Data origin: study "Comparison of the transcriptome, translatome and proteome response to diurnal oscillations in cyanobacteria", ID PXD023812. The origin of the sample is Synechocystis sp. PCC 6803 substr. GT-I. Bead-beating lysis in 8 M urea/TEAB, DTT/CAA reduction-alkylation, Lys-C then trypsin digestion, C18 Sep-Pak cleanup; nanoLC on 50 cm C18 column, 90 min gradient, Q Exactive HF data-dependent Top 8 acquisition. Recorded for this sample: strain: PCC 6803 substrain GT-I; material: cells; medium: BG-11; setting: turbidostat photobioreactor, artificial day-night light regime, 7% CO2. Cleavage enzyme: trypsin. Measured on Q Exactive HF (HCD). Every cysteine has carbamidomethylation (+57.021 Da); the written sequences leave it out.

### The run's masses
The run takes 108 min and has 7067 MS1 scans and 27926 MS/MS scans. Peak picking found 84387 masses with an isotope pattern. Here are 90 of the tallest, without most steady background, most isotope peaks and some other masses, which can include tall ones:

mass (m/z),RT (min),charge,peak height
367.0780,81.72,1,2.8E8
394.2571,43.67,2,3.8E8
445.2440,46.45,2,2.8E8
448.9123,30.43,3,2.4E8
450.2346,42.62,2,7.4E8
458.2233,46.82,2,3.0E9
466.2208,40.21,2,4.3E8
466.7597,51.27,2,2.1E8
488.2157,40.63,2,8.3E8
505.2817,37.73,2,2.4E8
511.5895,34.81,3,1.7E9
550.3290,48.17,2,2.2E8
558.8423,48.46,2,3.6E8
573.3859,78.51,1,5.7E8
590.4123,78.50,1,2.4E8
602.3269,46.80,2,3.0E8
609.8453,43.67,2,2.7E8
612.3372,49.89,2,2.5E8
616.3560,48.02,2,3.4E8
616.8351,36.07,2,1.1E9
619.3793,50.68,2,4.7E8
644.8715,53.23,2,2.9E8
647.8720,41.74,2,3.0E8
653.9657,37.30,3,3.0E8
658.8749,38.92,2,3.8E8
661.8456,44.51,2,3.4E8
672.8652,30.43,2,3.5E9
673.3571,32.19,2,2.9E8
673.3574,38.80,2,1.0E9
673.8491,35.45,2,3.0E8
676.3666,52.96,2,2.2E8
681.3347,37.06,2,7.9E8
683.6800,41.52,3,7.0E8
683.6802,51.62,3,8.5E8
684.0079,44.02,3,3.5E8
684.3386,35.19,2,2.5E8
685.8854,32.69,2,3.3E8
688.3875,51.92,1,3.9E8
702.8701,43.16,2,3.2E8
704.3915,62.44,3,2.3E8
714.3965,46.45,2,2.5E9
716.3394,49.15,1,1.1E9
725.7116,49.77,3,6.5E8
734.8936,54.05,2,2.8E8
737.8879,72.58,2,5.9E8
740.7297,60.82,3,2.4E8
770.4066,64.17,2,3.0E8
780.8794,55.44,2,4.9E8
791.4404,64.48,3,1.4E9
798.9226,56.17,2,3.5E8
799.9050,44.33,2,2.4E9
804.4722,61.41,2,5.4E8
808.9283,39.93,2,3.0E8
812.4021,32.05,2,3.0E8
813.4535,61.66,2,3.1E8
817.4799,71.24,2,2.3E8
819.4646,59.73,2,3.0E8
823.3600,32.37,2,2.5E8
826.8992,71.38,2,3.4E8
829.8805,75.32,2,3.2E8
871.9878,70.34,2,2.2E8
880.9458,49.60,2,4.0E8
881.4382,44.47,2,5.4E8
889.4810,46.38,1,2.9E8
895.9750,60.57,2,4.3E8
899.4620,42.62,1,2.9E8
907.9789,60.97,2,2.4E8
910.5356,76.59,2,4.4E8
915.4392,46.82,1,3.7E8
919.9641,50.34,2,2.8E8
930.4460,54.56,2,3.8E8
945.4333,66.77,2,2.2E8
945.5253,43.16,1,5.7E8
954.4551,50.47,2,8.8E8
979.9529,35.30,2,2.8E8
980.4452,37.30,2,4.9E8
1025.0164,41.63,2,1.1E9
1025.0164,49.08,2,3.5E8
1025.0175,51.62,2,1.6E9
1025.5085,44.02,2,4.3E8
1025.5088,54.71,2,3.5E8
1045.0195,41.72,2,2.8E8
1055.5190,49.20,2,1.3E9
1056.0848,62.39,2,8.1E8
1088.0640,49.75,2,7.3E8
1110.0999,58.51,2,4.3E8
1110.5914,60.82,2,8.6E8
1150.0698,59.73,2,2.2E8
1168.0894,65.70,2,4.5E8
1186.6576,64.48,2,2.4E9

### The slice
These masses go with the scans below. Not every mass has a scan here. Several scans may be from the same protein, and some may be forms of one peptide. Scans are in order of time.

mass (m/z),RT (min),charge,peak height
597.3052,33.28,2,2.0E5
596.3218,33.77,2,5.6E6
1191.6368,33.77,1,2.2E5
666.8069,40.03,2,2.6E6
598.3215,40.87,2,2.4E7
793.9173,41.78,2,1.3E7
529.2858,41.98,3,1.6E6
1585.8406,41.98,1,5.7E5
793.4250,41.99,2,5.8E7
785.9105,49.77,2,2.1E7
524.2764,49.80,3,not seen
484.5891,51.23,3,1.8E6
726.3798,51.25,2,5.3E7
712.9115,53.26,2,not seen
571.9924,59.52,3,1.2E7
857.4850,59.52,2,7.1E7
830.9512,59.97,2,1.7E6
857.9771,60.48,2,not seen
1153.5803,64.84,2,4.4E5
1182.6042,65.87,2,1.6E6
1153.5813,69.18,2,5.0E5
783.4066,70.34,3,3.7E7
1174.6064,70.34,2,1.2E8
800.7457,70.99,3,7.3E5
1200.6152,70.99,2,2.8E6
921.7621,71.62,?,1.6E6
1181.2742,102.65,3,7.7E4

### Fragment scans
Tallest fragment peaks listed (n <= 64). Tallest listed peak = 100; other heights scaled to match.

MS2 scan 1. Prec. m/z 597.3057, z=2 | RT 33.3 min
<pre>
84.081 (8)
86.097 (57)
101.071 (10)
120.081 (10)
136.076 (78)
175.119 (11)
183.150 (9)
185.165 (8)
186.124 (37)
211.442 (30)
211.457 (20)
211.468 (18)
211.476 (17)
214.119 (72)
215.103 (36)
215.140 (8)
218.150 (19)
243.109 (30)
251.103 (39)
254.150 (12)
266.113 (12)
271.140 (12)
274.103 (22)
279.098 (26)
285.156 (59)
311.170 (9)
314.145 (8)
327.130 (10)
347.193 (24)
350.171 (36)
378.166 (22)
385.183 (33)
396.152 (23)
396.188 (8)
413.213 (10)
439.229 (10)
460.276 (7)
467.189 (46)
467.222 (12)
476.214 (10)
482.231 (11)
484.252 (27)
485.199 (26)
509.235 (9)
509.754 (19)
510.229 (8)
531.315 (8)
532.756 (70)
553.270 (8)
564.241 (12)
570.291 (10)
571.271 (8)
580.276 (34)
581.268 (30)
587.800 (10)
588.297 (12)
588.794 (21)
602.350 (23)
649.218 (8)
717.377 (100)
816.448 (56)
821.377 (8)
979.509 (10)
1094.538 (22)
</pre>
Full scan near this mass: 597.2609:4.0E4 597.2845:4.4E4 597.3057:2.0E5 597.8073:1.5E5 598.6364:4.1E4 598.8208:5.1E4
Putative peptide: VN(deam)YVN(deam)AAIEAK (0.99)
Matched peaks:
imm K-NH3	84.081
imm L/I	86.097
imm Y	136.076
b2	215.103
y2	218.150
y3	347.193
a3	350.171
b3	378.166
y4	460.276
y5	531.315
parent-H2O++	588.297
parent-NH3++	588.794
y6	602.350
y7	717.377
y8	816.448
y9	979.509
y10	1094.538

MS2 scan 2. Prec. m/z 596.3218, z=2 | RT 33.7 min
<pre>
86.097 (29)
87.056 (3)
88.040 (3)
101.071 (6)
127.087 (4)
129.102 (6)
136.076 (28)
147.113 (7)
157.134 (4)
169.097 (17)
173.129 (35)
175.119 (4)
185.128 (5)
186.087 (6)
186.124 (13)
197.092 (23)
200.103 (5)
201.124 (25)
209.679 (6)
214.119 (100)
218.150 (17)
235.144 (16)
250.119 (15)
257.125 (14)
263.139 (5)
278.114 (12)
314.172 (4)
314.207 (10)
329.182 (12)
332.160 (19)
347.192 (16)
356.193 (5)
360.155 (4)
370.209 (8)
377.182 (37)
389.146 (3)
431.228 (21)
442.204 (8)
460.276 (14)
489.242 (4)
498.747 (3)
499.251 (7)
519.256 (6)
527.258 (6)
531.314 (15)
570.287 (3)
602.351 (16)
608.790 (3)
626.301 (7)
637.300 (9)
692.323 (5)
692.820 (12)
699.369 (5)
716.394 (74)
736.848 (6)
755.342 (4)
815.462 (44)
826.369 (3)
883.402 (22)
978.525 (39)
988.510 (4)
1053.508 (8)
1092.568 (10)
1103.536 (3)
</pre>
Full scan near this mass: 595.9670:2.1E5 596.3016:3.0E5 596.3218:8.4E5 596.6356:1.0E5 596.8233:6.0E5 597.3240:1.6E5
Against scan 1, this peptide measures about 1.97 Da lighter. The peaks in common include that scan's y2, y3, y4, y5 and y6. Moved by the same mass: that scan's y10 to 1092.568.
Putative peptide: VNYVNAAIEAK (0.99)
Matched peaks:
imm L/I	86.097
imm N	87.056
y1-H2O	129.102
imm Y	136.076
y1	147.113
internal AI-CO	157.134
internal AI	185.128
internal NA	186.087
a2	186.124
b2-NH3	197.092
y2-NH3	201.124
b2	214.119
y2	218.150
internal YV-CO	235.144
internal NY-CO	250.119
internal NAA	257.125
internal YV	263.139
internal NY	278.114
internal AIE	314.172
y3-H2O	329.182
y3	347.192
internal VNAA	356.193
b3-NH3	360.155
internal NAAI	370.209
b3	377.182
y4	460.276
y5	531.314
y6	602.351
y7-NH3	699.369
y7	716.394
y8	815.462
y9	978.525
y10	1092.568

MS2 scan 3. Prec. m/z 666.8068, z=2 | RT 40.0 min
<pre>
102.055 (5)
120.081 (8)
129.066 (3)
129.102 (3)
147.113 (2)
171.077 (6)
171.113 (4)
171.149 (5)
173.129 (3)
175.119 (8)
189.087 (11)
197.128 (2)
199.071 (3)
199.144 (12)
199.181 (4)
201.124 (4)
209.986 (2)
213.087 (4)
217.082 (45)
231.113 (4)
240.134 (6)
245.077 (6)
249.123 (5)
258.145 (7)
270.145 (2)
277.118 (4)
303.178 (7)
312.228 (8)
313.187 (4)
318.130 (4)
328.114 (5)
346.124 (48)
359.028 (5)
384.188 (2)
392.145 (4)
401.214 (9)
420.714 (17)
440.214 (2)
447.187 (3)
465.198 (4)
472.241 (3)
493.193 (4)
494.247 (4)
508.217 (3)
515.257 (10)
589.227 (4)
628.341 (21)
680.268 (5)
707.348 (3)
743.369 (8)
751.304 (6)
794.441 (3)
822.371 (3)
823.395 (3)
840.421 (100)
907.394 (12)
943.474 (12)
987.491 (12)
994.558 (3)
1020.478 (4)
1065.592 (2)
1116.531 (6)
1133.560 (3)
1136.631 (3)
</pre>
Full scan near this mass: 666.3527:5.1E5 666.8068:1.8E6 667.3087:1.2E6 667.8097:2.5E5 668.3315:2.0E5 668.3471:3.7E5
Putative peptide: TDEFPDINPER (0.99)
Matched peaks:
imm E	102.055
imm F	120.081
y1	175.119
a2	189.087
b2-H2O	199.071
internal PD	213.087
b2	217.082
internal DE	245.077
internal EF-CO	249.123
internal EF	277.118
a3	318.130
b3-H2O	328.114
b3	346.124
y3-NH3	384.188
internal DEF	392.145
y3	401.214
y7++	420.714
internal PDIN	440.214
a4	465.198
b4	493.193
y8++	494.247
y4	515.257
y5	628.341
y6	743.369
y7-NH3	823.395
y7	840.421
y8	987.491
y9	1116.531
Probably mixed in: VVLIGVAGDSGCGK, charge 2, m/z 666.35; its peaks: y1 147.113, b2 199.144, b3 312.228, y5 508.217, y7 680.268, y8 751.304, y10 907.394, y11 1020.478, y12 1133.560

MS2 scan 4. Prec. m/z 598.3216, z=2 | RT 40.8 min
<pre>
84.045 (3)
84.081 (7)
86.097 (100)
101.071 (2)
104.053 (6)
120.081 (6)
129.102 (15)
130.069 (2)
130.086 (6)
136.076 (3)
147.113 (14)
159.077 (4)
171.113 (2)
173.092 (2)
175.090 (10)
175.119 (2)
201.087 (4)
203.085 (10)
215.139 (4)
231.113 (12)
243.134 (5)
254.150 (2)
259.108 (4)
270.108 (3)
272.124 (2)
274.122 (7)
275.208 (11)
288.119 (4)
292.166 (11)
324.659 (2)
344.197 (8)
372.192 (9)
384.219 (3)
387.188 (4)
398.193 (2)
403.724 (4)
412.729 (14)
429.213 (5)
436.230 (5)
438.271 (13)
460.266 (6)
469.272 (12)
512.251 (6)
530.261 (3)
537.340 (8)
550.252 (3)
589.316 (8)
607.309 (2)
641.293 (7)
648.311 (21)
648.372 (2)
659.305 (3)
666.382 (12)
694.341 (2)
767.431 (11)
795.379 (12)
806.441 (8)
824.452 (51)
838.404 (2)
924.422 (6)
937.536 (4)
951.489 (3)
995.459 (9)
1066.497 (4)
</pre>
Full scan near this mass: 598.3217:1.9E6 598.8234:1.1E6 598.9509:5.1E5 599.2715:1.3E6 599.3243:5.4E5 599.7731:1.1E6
Putative peptide: (pyro)-QFIGTEVYKK (0.99)
Matched peaks:
a1	84.045
imm K-NH3	84.081
imm L/I	86.097
imm Q	101.071
imm F	120.081
y1-H2O	129.102
y1-NH3	130.086
imm Y	136.076
y1	147.113
internal GT	159.077
internal IG	171.113
a2	231.113
b2	259.108
internal GTE-H2O	270.108
y2	275.208
internal GTE	288.119
internal YK	292.166
a3	344.197
b3	372.192
y6++	384.219
internal GTEV	387.188
y7-H2O++	403.724
y7++	412.729
b4	429.213
y3	438.271
y8-H2O++	460.266
y8++	469.272
b5-H2O	512.251
b5	530.261
y4	537.340
parent-H2O++	589.316
b6-H2O	641.293
y5-H2O	648.372
b6	659.305
y5	666.382
y6	767.431
y7-H2O	806.441
y7	824.452
y8	937.536
Probably mixed in: MAAEFPDNFR, charge 2, m/z 599.27; its peaks: y1 175.119, b2 203.085, b3 274.122, y3 436.230, y5 648.311, y6 795.379, y7 924.422, y8 995.459, y9 1066.497

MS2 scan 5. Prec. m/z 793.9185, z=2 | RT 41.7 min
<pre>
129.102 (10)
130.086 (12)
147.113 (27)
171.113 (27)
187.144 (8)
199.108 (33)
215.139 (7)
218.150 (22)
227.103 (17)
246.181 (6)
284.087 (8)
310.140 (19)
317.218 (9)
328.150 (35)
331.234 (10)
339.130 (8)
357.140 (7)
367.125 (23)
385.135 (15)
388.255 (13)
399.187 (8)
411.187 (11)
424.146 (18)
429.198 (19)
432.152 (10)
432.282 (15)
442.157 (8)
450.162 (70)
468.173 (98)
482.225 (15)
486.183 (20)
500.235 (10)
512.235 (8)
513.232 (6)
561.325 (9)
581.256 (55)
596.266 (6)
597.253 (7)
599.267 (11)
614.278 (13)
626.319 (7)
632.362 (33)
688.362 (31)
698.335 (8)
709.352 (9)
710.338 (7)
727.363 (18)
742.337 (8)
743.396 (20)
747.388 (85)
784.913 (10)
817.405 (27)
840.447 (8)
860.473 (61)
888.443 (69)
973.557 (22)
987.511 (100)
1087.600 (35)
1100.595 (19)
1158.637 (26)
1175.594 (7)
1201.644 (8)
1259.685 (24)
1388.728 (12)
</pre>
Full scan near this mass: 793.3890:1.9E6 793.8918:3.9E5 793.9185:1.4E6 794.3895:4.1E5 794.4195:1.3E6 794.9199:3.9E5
Putative peptide: TPETANLIN(deam)AETLAK (0.99)
Matched peaks:
y1-H2O	129.102
y1-NH3	130.086
y1	147.113
a2	171.113
internal TL-CO	187.144
b2	199.108
internal TL	215.139
y2	218.150
internal PE	227.103
b3-H2O	310.140
b3	328.150
y3	331.234
internal PETA	399.187
b4-H2O	411.187
b4	429.198
y4	432.282
b5-H2O	482.225
b5	500.235
internal PETAN	513.232
y5	561.325
b6-H2O	596.266
b6-NH3	597.253
b6	614.278
internal PETANL	626.319
y6	632.362
b7-H2O	709.352
b7-NH3	710.338
b7	727.363
y14++	743.396
y7	747.388
parent-H2O++	784.913
b8	840.447
y8	860.473
y9	973.557
y10	1087.600
y11	1158.637
y12	1259.685
y13	1388.728

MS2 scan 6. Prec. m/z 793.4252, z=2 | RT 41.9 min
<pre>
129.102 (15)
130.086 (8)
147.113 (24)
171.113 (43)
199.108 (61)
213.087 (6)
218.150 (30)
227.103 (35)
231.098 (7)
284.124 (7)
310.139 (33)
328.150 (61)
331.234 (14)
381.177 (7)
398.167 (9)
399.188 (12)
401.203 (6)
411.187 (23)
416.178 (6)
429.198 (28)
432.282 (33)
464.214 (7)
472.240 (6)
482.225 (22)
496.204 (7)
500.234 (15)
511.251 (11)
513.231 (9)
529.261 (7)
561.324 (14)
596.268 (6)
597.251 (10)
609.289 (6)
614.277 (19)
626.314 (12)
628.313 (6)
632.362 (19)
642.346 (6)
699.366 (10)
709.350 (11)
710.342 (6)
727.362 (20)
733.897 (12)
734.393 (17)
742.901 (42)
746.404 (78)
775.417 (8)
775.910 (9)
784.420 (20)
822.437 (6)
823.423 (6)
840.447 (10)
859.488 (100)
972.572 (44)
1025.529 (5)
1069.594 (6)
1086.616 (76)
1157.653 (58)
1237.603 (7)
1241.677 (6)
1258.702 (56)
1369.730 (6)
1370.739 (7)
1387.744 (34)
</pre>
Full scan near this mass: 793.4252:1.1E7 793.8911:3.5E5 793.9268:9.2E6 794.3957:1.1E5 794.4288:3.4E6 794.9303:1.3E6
Compared with scan 5, this peptide measures about 0.99 Da lighter. Recurring here: that scan's b7, b8, y1, y2, y3, y4, y5 and y6. Moved by the same mass: scan 5's y7 to 746.404, y8 to 859.488, y9 to 972.572, y10 to 1086.616, y11 to 1157.653.
Putative peptide: TPETANLINAETLAK (0.99)
Matched peaks:
y1-H2O	129.102
y1-NH3	130.086
y1	147.113
a2	171.113
b2	199.108
internal ET-H2O	213.087
y2	218.150
internal PE	227.103
internal ET	231.098
b3-H2O	310.139
b3	328.150
y3	331.234
internal PETA	399.188
a4	401.203
b4-H2O	411.187
internal ETAN	416.178
b4	429.198
y4	432.282
a5	472.240
b5-H2O	482.225
b5	500.234
internal PETAN	513.231
y5	561.324
b6-H2O	596.268
b6-NH3	597.251
b6	614.277
internal PETANL	626.314
y6	632.362
a7	699.366
b7-H2O	709.350
b7-NH3	710.342
b7	727.362
y14-H2O++	733.897
y14-NH3++	734.393
y14++	742.901
y7	746.404
parent-H2O++	784.420
b8-H2O	822.437
b8-NH3	823.423
b8	840.447
y8	859.488
y9	972.572
b10	1025.529
y10-NH3	1069.594
y10	1086.616
y11	1157.653
b12-H2O	1237.603
y12-NH3	1241.677
y12	1258.702
y13-H2O	1369.730
y13-H2O 13C	1370.739
y13	1387.744

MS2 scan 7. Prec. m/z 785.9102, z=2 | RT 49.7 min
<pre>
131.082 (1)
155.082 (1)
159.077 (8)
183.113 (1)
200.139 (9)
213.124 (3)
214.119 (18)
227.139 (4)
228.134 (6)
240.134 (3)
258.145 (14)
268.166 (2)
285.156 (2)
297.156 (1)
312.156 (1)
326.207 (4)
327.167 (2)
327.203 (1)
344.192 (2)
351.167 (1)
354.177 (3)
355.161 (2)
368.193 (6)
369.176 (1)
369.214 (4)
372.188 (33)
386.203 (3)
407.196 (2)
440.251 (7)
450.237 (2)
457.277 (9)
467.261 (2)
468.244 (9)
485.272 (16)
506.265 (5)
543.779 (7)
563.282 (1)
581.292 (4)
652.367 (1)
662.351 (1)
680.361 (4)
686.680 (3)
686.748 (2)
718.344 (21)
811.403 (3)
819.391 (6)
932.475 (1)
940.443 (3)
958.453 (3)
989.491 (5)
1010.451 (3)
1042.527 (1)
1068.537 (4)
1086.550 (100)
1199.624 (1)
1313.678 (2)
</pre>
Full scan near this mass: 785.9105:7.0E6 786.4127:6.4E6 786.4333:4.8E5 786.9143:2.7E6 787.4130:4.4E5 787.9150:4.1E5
Putative peptide: SAVNIPGLTPDVMEK (0.99)
Matched peaks:
a2	131.082
internal PG	155.082
b2	159.077
internal NI-CO	200.139
internal VN	214.119
internal NI	228.134
b3-H2O	240.134
b3	258.145
internal IPG	268.166
internal AVN	285.156
internal PDV	312.156
internal VNI	327.203
a4	344.192
b4-H2O	354.177
b4-NH3	355.161
internal PGLT	369.214
b4	372.188
y3	407.196
a5	457.277
b5-H2O	467.261
b5-NH3	468.244
b5	485.272
y4	506.265
y10++	543.779
internal PGLTPD	581.292
y6	718.344
y7	819.391
y8	932.475
y9	989.491
y10-H2O	1068.537
y10	1086.550
y11	1199.624
y12	1313.678

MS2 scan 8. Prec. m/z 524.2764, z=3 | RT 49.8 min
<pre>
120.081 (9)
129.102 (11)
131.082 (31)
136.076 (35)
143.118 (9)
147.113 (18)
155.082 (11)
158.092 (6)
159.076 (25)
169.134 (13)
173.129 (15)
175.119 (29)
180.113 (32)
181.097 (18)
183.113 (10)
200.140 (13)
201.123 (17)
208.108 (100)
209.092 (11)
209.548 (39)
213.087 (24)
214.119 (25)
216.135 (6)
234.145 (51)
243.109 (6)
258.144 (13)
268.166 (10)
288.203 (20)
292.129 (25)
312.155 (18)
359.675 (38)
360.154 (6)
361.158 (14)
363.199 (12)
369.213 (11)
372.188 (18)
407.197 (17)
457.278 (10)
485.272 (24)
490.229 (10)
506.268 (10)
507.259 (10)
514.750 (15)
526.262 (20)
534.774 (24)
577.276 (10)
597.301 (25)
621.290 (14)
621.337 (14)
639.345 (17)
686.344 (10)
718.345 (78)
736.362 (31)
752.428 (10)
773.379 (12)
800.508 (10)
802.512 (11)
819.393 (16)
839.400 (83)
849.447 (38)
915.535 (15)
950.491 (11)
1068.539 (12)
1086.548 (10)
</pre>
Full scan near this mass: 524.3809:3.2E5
The same neutral mass as scan 7, in a different charge state and at about the same time. The peaks in common include that scan's b3, b4, b5, y3, y4, y6, y7 and y10.
Putative peptide: SAVNIPGLTPDVMEK (0.99)
Matched peaks:
y1-H2O	129.102
a2	131.082
y1	147.113
b2	159.076
b3	258.144
internal IPG	268.166
internal PDV	312.155
y6++	359.675
internal PGLT	369.213
b4	372.188
y3	407.197
a5	457.278
b5	485.272
y4	506.268
y10-H2O++	534.774
y5	621.290
b7-H2O	621.337
b7	639.345
y6	718.345
b8	752.428
y7	819.393
y10-H2O	1068.539
y10	1086.548

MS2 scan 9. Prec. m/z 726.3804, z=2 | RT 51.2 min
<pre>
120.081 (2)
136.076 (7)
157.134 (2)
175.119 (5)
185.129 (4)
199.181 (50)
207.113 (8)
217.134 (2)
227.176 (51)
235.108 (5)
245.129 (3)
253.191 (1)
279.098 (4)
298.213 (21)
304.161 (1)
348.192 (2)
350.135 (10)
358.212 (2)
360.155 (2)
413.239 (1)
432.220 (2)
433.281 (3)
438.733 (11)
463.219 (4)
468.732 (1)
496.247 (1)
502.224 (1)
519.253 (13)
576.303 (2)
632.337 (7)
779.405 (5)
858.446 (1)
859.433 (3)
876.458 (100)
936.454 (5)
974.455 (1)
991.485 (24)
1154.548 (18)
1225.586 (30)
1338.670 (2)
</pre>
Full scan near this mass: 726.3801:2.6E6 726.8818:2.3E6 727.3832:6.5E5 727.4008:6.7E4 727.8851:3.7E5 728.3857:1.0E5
Putative peptide: LLAYDPFISQER (0.99)
Matched peaks:
imm F	120.081
imm Y	136.076
internal LA-CO	157.134
y1	175.119
internal LA	185.129
a2	199.181
internal AY-CO	207.113
internal PF-CO	217.134
b2	227.176
internal AY	235.108
internal PF	245.129
internal YD	279.098
b3	298.213
y2	304.161
internal LAY	348.192
internal AYD	350.135
internal PFI	358.212
internal DPF	360.155
y3	432.220
y7++	438.733
internal LAYD	463.219
y8++	496.247
y4-NH3	502.224
y4	519.253
b5	576.303
y5	632.337
y6	779.405
y7-H2O	858.446
y7-NH3	859.433
y7	876.458
y8-NH3	974.455
y8	991.485
y9	1154.548
y10	1225.586
y11	1338.670

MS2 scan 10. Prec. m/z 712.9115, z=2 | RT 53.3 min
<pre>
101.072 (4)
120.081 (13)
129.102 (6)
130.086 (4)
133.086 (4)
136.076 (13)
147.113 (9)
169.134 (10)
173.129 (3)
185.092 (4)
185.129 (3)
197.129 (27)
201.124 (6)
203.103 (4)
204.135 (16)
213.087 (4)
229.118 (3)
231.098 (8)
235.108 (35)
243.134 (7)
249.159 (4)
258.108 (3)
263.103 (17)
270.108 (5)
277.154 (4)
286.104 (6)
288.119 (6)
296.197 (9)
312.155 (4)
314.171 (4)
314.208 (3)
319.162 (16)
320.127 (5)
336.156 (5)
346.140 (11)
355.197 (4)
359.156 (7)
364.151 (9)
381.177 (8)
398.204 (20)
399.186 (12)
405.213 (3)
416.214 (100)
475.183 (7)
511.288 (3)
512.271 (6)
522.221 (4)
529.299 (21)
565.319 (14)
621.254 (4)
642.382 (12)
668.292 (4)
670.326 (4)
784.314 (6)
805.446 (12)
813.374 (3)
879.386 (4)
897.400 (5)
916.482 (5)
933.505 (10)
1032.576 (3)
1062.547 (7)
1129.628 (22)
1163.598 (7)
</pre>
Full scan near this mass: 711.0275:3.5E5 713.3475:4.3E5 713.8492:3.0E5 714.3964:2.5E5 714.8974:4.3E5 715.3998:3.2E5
Putative peptide: not identified

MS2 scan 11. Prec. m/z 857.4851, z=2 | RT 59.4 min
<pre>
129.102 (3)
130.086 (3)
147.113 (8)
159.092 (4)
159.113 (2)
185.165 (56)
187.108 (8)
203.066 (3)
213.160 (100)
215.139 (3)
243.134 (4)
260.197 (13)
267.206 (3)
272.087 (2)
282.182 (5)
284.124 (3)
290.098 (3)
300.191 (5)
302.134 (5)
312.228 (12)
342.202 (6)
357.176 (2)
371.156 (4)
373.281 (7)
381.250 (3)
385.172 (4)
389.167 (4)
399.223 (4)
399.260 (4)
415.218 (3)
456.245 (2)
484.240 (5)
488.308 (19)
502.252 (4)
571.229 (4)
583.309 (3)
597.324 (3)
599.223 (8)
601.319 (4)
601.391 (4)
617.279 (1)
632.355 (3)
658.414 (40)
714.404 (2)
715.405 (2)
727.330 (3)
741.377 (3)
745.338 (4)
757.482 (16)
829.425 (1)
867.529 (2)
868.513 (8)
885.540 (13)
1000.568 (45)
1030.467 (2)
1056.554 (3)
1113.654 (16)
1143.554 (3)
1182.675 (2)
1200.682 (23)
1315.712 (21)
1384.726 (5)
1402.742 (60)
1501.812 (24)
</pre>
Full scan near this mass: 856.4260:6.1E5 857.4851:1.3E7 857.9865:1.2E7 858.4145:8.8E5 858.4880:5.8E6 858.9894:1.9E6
Putative peptide: VLVSDSIDQVGIDILK (0.99)
Matched peaks:
y1-H2O	129.102
y1-NH3	130.086
y1	147.113
internal VS-CO	159.113
a2	185.165
internal VS	187.108
internal SD	203.066
b2	213.160
y2	260.197
internal SDS-H2O	272.087
internal LVS-H2O	282.182
internal VSD-H2O	284.124
internal SDS	290.098
internal LVS	300.191
internal VSD	302.134
b3	312.228
internal IDI	342.202
internal IDQ	357.176
y3	373.281
b4-H2O	381.250
internal VSDS	389.167
internal GIDI	399.223
b4	399.260
internal LVSD	415.218
internal IDQV	456.245
y4	488.308
b6-H2O	583.309
b6	601.319
y5	601.391
y6	658.414
b7	714.404
y7	757.482
b8	829.425
y8-H2O	867.529
y8-NH3	868.513
y8	885.540
y9	1000.568
b10	1056.554
y10	1113.654
y11-H2O	1182.675
y11	1200.682
y12	1315.712
y13-H2O	1384.726
y13	1402.742
y14	1501.812

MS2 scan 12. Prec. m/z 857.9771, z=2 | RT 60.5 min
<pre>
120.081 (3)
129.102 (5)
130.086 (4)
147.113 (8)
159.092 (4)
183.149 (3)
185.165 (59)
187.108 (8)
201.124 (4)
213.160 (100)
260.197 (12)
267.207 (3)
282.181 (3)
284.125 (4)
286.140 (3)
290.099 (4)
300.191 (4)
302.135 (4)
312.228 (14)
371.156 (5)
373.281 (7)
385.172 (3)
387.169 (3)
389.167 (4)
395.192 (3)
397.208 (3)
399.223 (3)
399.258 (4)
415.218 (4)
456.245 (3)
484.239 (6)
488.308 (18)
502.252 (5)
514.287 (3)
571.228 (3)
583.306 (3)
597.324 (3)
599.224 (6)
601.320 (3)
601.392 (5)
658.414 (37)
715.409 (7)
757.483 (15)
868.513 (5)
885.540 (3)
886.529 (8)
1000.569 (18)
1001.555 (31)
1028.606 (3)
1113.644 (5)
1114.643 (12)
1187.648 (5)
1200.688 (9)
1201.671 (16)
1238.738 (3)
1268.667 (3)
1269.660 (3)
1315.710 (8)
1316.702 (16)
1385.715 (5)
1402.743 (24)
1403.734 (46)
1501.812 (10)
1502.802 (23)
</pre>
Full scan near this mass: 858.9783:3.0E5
Compared with scan 11, the neutral mass is about 0.98 Da heavier. The peaks in common include scan 11's b6, y1, y2, y3, y4, y5, y6 and y7. Moved by the same mass: that scan's y8 to 886.529, y9 to 1001.555, y10 to 1114.643, y11 to 1201.671, y12 to 1316.702.
Putative peptide: VLVSDSIDQ(deam)VGIDILK (0.95)
Matched peaks:
y1-H2O	129.102
y1-NH3	130.086
y1	147.113
a2	185.165
internal VS	187.108
internal SI	201.124
b2	213.160
y2	260.197
internal LVS-H2O	282.181
internal VSD-H2O	284.125
internal Q(deam)VG	286.140
internal SDS	290.099
internal LVS	300.191
internal VSD	302.135
b3	312.228
y3	373.281
internal VSDS	389.167
internal Q(deam)VGI	399.223
b4	399.258
internal LVSD	415.218
y4	488.308
b5	514.287
b6-H2O	583.306
b6	601.320
y5	601.392
y6	658.414
y7	757.483
y8-H2O	868.513
y8	886.529
y9	1001.555
y10	1114.643
y11	1201.671
y12	1316.702
y13-H2O	1385.715
y13	1403.734
y14	1502.802

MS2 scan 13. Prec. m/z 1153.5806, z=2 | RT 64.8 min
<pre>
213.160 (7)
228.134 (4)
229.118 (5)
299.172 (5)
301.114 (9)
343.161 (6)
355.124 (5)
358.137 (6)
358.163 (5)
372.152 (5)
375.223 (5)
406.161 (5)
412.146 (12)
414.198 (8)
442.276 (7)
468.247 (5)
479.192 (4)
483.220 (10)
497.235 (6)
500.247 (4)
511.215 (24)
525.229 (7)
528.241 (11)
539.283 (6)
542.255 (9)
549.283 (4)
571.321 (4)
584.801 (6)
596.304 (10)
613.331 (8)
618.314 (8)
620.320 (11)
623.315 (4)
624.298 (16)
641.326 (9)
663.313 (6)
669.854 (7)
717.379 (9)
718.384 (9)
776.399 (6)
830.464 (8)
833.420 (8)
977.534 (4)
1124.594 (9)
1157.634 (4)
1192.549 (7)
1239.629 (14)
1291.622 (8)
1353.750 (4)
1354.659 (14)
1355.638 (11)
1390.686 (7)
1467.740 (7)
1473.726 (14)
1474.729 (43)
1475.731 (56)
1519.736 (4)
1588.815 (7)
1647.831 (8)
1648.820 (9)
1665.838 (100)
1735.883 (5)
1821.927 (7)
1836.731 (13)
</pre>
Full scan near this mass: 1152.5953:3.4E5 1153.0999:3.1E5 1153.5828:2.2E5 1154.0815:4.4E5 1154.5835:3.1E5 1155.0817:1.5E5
Putative peptide: IANDAGVPTLN(deam)DFFNLEVVEK (0.98)
Matched peaks:
internal AGV	228.134
b3	299.172
internal AND	301.114
internal DAGV	343.161
internal NDAG	358.137
internal ANDA	372.152
y3	375.223
b4	414.198
b6-NH3	525.229
b6	542.255
a7	613.331
y10++	620.320
b7-H2O	623.315
b7-NH3	624.298
b7	641.326
y7	830.464
y14++	833.420
y8	977.534
y9	1124.594
y10	1239.629
y11	1354.659
y12	1467.740
y14-H2O	1647.831
y14-NH3	1648.820
y14	1665.838
y16	1821.927

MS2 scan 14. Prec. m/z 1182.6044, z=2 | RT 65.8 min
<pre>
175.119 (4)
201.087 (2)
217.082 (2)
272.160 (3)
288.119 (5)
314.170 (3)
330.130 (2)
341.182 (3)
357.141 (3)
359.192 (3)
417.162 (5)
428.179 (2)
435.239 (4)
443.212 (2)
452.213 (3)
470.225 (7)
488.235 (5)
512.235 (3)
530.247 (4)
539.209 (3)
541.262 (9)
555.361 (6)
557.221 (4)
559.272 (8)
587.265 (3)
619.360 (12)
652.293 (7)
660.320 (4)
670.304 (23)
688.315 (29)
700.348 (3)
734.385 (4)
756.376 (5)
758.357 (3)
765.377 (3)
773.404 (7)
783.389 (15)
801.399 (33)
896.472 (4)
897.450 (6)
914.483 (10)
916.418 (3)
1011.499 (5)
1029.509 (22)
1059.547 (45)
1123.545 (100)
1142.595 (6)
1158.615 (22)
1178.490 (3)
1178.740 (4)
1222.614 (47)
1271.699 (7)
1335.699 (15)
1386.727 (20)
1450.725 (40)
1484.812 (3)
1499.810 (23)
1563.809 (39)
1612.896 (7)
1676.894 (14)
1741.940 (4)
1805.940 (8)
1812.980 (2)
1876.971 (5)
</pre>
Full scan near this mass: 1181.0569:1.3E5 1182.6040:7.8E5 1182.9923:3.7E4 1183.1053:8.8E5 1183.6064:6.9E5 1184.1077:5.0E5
Putative peptide: TGLSEAEIIDIVPEYDAIM(ox)LR (0.99)
Matched peaks:
y1	175.119
internal EA	201.087
internal SE	217.082
b3	272.160
internal SEA	288.119
internal AEI	314.170
internal EAE	330.130
b4-H2O	341.182
b4	359.192
internal SEAE	417.162
y3	435.239
internal EAEI	443.212
b5-H2O	470.225
b5	488.235
b6-H2O	541.262
y5-CH4SO	555.361
b6	559.272
y5	619.360
a7	660.320
b7-H2O	670.304
b7	688.315
y6	734.385
y13-H2O++	773.404
b8-H2O	783.389
b8	801.399
b9-H2O	896.472
y7	897.450
b9	914.483
b10-H2O	1011.499
b10	1029.509
y9-CH4SO	1059.547
y9	1123.545
b11	1142.595
y10-CH4SO	1158.615
y10	1222.614
y11-CH4SO	1271.699
y11	1335.699
y12-CH4SO	1386.727
y12	1450.725
y13-CH4SO	1499.810
y13	1563.809
y14-CH4SO	1612.896
y14	1676.894
y15-CH4SO	1741.940
y15	1805.940
y16-CH4SO	1812.980
y16	1876.971

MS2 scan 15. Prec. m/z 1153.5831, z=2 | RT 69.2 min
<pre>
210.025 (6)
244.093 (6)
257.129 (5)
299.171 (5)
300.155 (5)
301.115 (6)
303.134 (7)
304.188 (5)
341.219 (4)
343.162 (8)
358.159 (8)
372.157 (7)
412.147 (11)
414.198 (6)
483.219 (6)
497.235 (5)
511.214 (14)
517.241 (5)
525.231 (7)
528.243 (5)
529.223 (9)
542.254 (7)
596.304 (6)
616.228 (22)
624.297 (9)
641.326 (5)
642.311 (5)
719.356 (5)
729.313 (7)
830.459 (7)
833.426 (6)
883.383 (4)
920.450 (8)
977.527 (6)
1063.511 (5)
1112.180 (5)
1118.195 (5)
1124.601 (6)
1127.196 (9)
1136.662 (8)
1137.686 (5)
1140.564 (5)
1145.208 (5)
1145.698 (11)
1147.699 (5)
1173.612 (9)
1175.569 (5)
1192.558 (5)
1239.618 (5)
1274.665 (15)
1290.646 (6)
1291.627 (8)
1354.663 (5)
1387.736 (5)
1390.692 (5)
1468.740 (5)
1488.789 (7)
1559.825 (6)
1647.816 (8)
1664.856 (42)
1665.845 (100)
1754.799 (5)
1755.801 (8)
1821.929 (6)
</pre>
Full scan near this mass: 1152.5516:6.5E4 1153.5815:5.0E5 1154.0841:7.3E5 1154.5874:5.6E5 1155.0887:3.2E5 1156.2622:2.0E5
Same precursor as scan 13, but 4 min later. Recurring here: scan 13's y7, y8, y9, y10, y11, y14, y14++ and y16.
Putative peptide: IANDAGVPTLN(deam)DFFNLEVVEK (0.98)
Matched peaks:
internal DAG	244.093
b3	299.171
internal AND	301.115
internal DAGV	343.162
b4	414.198
b6-NH3	525.231
b6	542.254
b7-NH3	624.297
b7	641.326
y7	830.459
y14++	833.426
y8	977.527
y9	1124.601
y10	1239.618
y11	1354.663
y14-H2O	1647.816
y14	1665.845
y16	1821.929

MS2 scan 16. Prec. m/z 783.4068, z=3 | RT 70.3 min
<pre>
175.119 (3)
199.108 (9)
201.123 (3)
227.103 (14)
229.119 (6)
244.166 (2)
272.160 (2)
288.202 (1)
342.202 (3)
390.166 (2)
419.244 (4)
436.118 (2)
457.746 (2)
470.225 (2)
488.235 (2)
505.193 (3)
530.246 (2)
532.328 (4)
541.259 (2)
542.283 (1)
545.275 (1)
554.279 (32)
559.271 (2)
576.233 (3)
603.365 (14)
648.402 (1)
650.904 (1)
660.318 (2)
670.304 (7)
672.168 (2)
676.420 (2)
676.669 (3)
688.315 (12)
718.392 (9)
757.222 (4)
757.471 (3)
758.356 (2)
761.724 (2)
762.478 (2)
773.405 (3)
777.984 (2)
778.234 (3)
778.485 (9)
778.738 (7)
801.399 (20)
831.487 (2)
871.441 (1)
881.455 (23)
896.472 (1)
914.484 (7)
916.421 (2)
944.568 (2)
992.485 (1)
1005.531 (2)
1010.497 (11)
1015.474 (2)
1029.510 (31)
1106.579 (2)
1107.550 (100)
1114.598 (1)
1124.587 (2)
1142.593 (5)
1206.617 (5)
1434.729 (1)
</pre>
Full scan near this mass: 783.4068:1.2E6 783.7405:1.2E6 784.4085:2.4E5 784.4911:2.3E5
Against scan 14, this peptide measures about 16.00 Da lighter. Shared peaks include scan 14's b5, b6, b7, b8, b9, b10, b11 and y1. Shifted by that mass: scan 14's y3 to 419.244, y5 to 603.365, y6 to 718.392, y7 to 881.455, y9 to 1107.550.
Putative peptide: TGLSEAEIIDIVPEYDAIMLR (0.99)
Matched peaks:
y1	175.119
internal PE-CO	199.108
internal LS	201.123
internal PE	227.103
internal ID	229.119
a3	244.166
b3	272.160
y2	288.202
internal IID	342.202
internal PEY	390.166
y3	419.244
b5-H2O	470.225
b5	488.235
internal PEYD	505.193
y4	532.328
b6-H2O	541.259
y9-H2O++	545.275
y9++	554.279
b6	559.271
internal PEYDA	576.233
y5	603.365
a7	660.318
b7-H2O	670.304
b7	688.315
y6	718.392
a8	773.405
b8	801.399
y7	881.455
b9-H2O	896.472
b9	914.484
y8-H2O	992.485
y8	1010.497
b10	1029.510
y9	1107.550
a11	1114.598
b11-H2O	1124.587
b11	1142.593
y10	1206.617
y12	1434.729

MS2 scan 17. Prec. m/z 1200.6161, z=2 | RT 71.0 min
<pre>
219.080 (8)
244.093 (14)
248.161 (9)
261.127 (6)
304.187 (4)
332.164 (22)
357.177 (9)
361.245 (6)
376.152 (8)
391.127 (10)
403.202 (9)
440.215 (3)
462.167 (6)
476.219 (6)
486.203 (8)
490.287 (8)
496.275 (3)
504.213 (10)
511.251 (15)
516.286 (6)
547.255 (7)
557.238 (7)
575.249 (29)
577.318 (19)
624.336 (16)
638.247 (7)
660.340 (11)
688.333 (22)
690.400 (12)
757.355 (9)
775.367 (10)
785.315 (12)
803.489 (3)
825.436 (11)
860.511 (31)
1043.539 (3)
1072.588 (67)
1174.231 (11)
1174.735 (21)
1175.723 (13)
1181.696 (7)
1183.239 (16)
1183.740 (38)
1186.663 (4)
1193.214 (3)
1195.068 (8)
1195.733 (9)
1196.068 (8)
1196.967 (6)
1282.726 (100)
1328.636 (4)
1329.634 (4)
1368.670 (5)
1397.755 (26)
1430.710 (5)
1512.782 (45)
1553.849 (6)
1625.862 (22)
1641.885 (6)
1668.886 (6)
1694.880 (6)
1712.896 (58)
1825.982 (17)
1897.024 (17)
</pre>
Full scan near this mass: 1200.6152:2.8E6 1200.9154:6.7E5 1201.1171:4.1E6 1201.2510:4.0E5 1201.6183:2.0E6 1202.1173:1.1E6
Putative peptide: GDAIM(ox)ALSLDDPLPDGLLSEITK (0.99)
Matched peaks:
internal M(ox)A	219.080
b3	244.093
y2	248.161
internal IM(ox)	261.127
internal AIM(ox)	332.164
b4	357.177
y3	361.245
internal AIM(ox)A	403.202
b5-CH4SO	440.215
a5	476.219
b5-H2O	486.203
y4	490.287
internal PDGLL	496.275
b5	504.213
b6-CH4SO	511.251
a6	547.255
b6-H2O	557.238
b6	575.249
y5	577.318
b7-CH4SO	624.336
a7	660.340
b7	688.333
y6	690.400
b8-H2O	757.355
b8	775.367
y7	803.489
y8	860.511
y10	1072.588
y12	1282.726
b13	1328.636
b13 13C	1329.634
y13	1397.755
y14	1512.782
y15	1625.862
y16-H2O	1694.880
y16	1712.896
y17	1825.982
y18	1897.024

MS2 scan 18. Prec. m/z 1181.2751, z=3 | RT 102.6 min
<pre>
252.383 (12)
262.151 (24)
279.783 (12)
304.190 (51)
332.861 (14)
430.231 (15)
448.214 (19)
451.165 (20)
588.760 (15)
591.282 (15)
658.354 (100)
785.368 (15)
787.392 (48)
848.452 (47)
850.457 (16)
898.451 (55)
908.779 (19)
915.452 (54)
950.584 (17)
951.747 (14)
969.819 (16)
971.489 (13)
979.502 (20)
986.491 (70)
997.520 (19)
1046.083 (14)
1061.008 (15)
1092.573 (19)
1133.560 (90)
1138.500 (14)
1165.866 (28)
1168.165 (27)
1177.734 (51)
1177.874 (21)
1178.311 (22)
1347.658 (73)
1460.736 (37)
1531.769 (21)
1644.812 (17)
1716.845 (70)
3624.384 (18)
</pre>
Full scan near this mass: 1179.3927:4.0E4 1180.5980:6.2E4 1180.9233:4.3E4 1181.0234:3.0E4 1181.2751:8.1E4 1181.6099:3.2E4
Putative peptide: GGIIDEEALVTAIETAQIGGAALDVFAQEPLGESR via the M+1 peak (0.90)
Matched peaks:
y2	262.151
y4	448.214
y6	658.354
b8	785.368
y7	787.392
b9	898.451
y8	915.452
y19++	979.502
y9	986.491
b10	997.520
y10	1133.560
y12	1347.658
y13	1460.736
y14	1531.769
y17	1716.845

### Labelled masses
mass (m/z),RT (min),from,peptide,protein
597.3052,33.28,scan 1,VN(deam)YVN(deam)AAIEAK,serA
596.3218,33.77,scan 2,VNYVNAAIEAK,serA
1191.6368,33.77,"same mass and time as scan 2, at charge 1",VNYVNAAIEAK,serA
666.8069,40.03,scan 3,TDEFPDINPER,nhaS1
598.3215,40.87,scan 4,(pyro)-QFIGTEVYKK,serA
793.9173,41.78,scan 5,TPETANLIN(deam)AETLAK,serA
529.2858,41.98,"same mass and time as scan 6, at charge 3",TPETANLINAETLAK,serA
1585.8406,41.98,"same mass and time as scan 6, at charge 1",TPETANLINAETLAK,serA
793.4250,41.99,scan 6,TPETANLINAETLAK,serA
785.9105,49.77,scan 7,SAVNIPGLTPDVMEK,serA
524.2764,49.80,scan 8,SAVNIPGLTPDVMEK,serA
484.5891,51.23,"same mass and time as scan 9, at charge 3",LLAYDPFISQER,serA
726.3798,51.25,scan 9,LLAYDPFISQER,serA
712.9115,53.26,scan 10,unknown,-
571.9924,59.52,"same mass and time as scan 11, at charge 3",VLVSDSIDQVGIDILK,serA
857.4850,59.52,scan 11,VLVSDSIDQVGIDILK,serA
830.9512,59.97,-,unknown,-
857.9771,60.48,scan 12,VLVSDSIDQ(deam)VGIDILK,serA
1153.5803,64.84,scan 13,IANDAGVPTLN(deam)DFFNLEVVEK,Slr1763 protein (P73040)
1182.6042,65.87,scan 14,TGLSEAEIIDIVPEYDAIM(ox)LR,serA
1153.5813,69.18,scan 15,IANDAGVPTLN(deam)DFFNLEVVEK,Slr1763 protein (P73040)
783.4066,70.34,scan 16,TGLSEAEIIDIVPEYDAIMLR,serA
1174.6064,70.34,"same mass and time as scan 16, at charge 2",TGLSEAEIIDIVPEYDAIMLR,serA
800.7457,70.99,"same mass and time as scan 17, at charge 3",GDAIM(ox)ALSLDDPLPDGLLSEITK,serA
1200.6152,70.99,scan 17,GDAIM(ox)ALSLDDPLPDGLLSEITK,serA
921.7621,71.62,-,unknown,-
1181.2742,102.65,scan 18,GGIIDEEALVTAIETAQIGGAALDVFAQEPLGESR via the M+1 peak,serA

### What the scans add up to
- Scans 1, 2, 4, 5, 6, 7, 8, 9, 11, 12, 14, 16, 17 and 18: 9 peptides of D-3-phosphoglycerate dehydrogenase (serA, P73821). These scans cover residues 32-47, 56-76, 159-168, 193-204, 232-246, 259-293, 336-350, 410-420 and 520-542 of its 554 residues.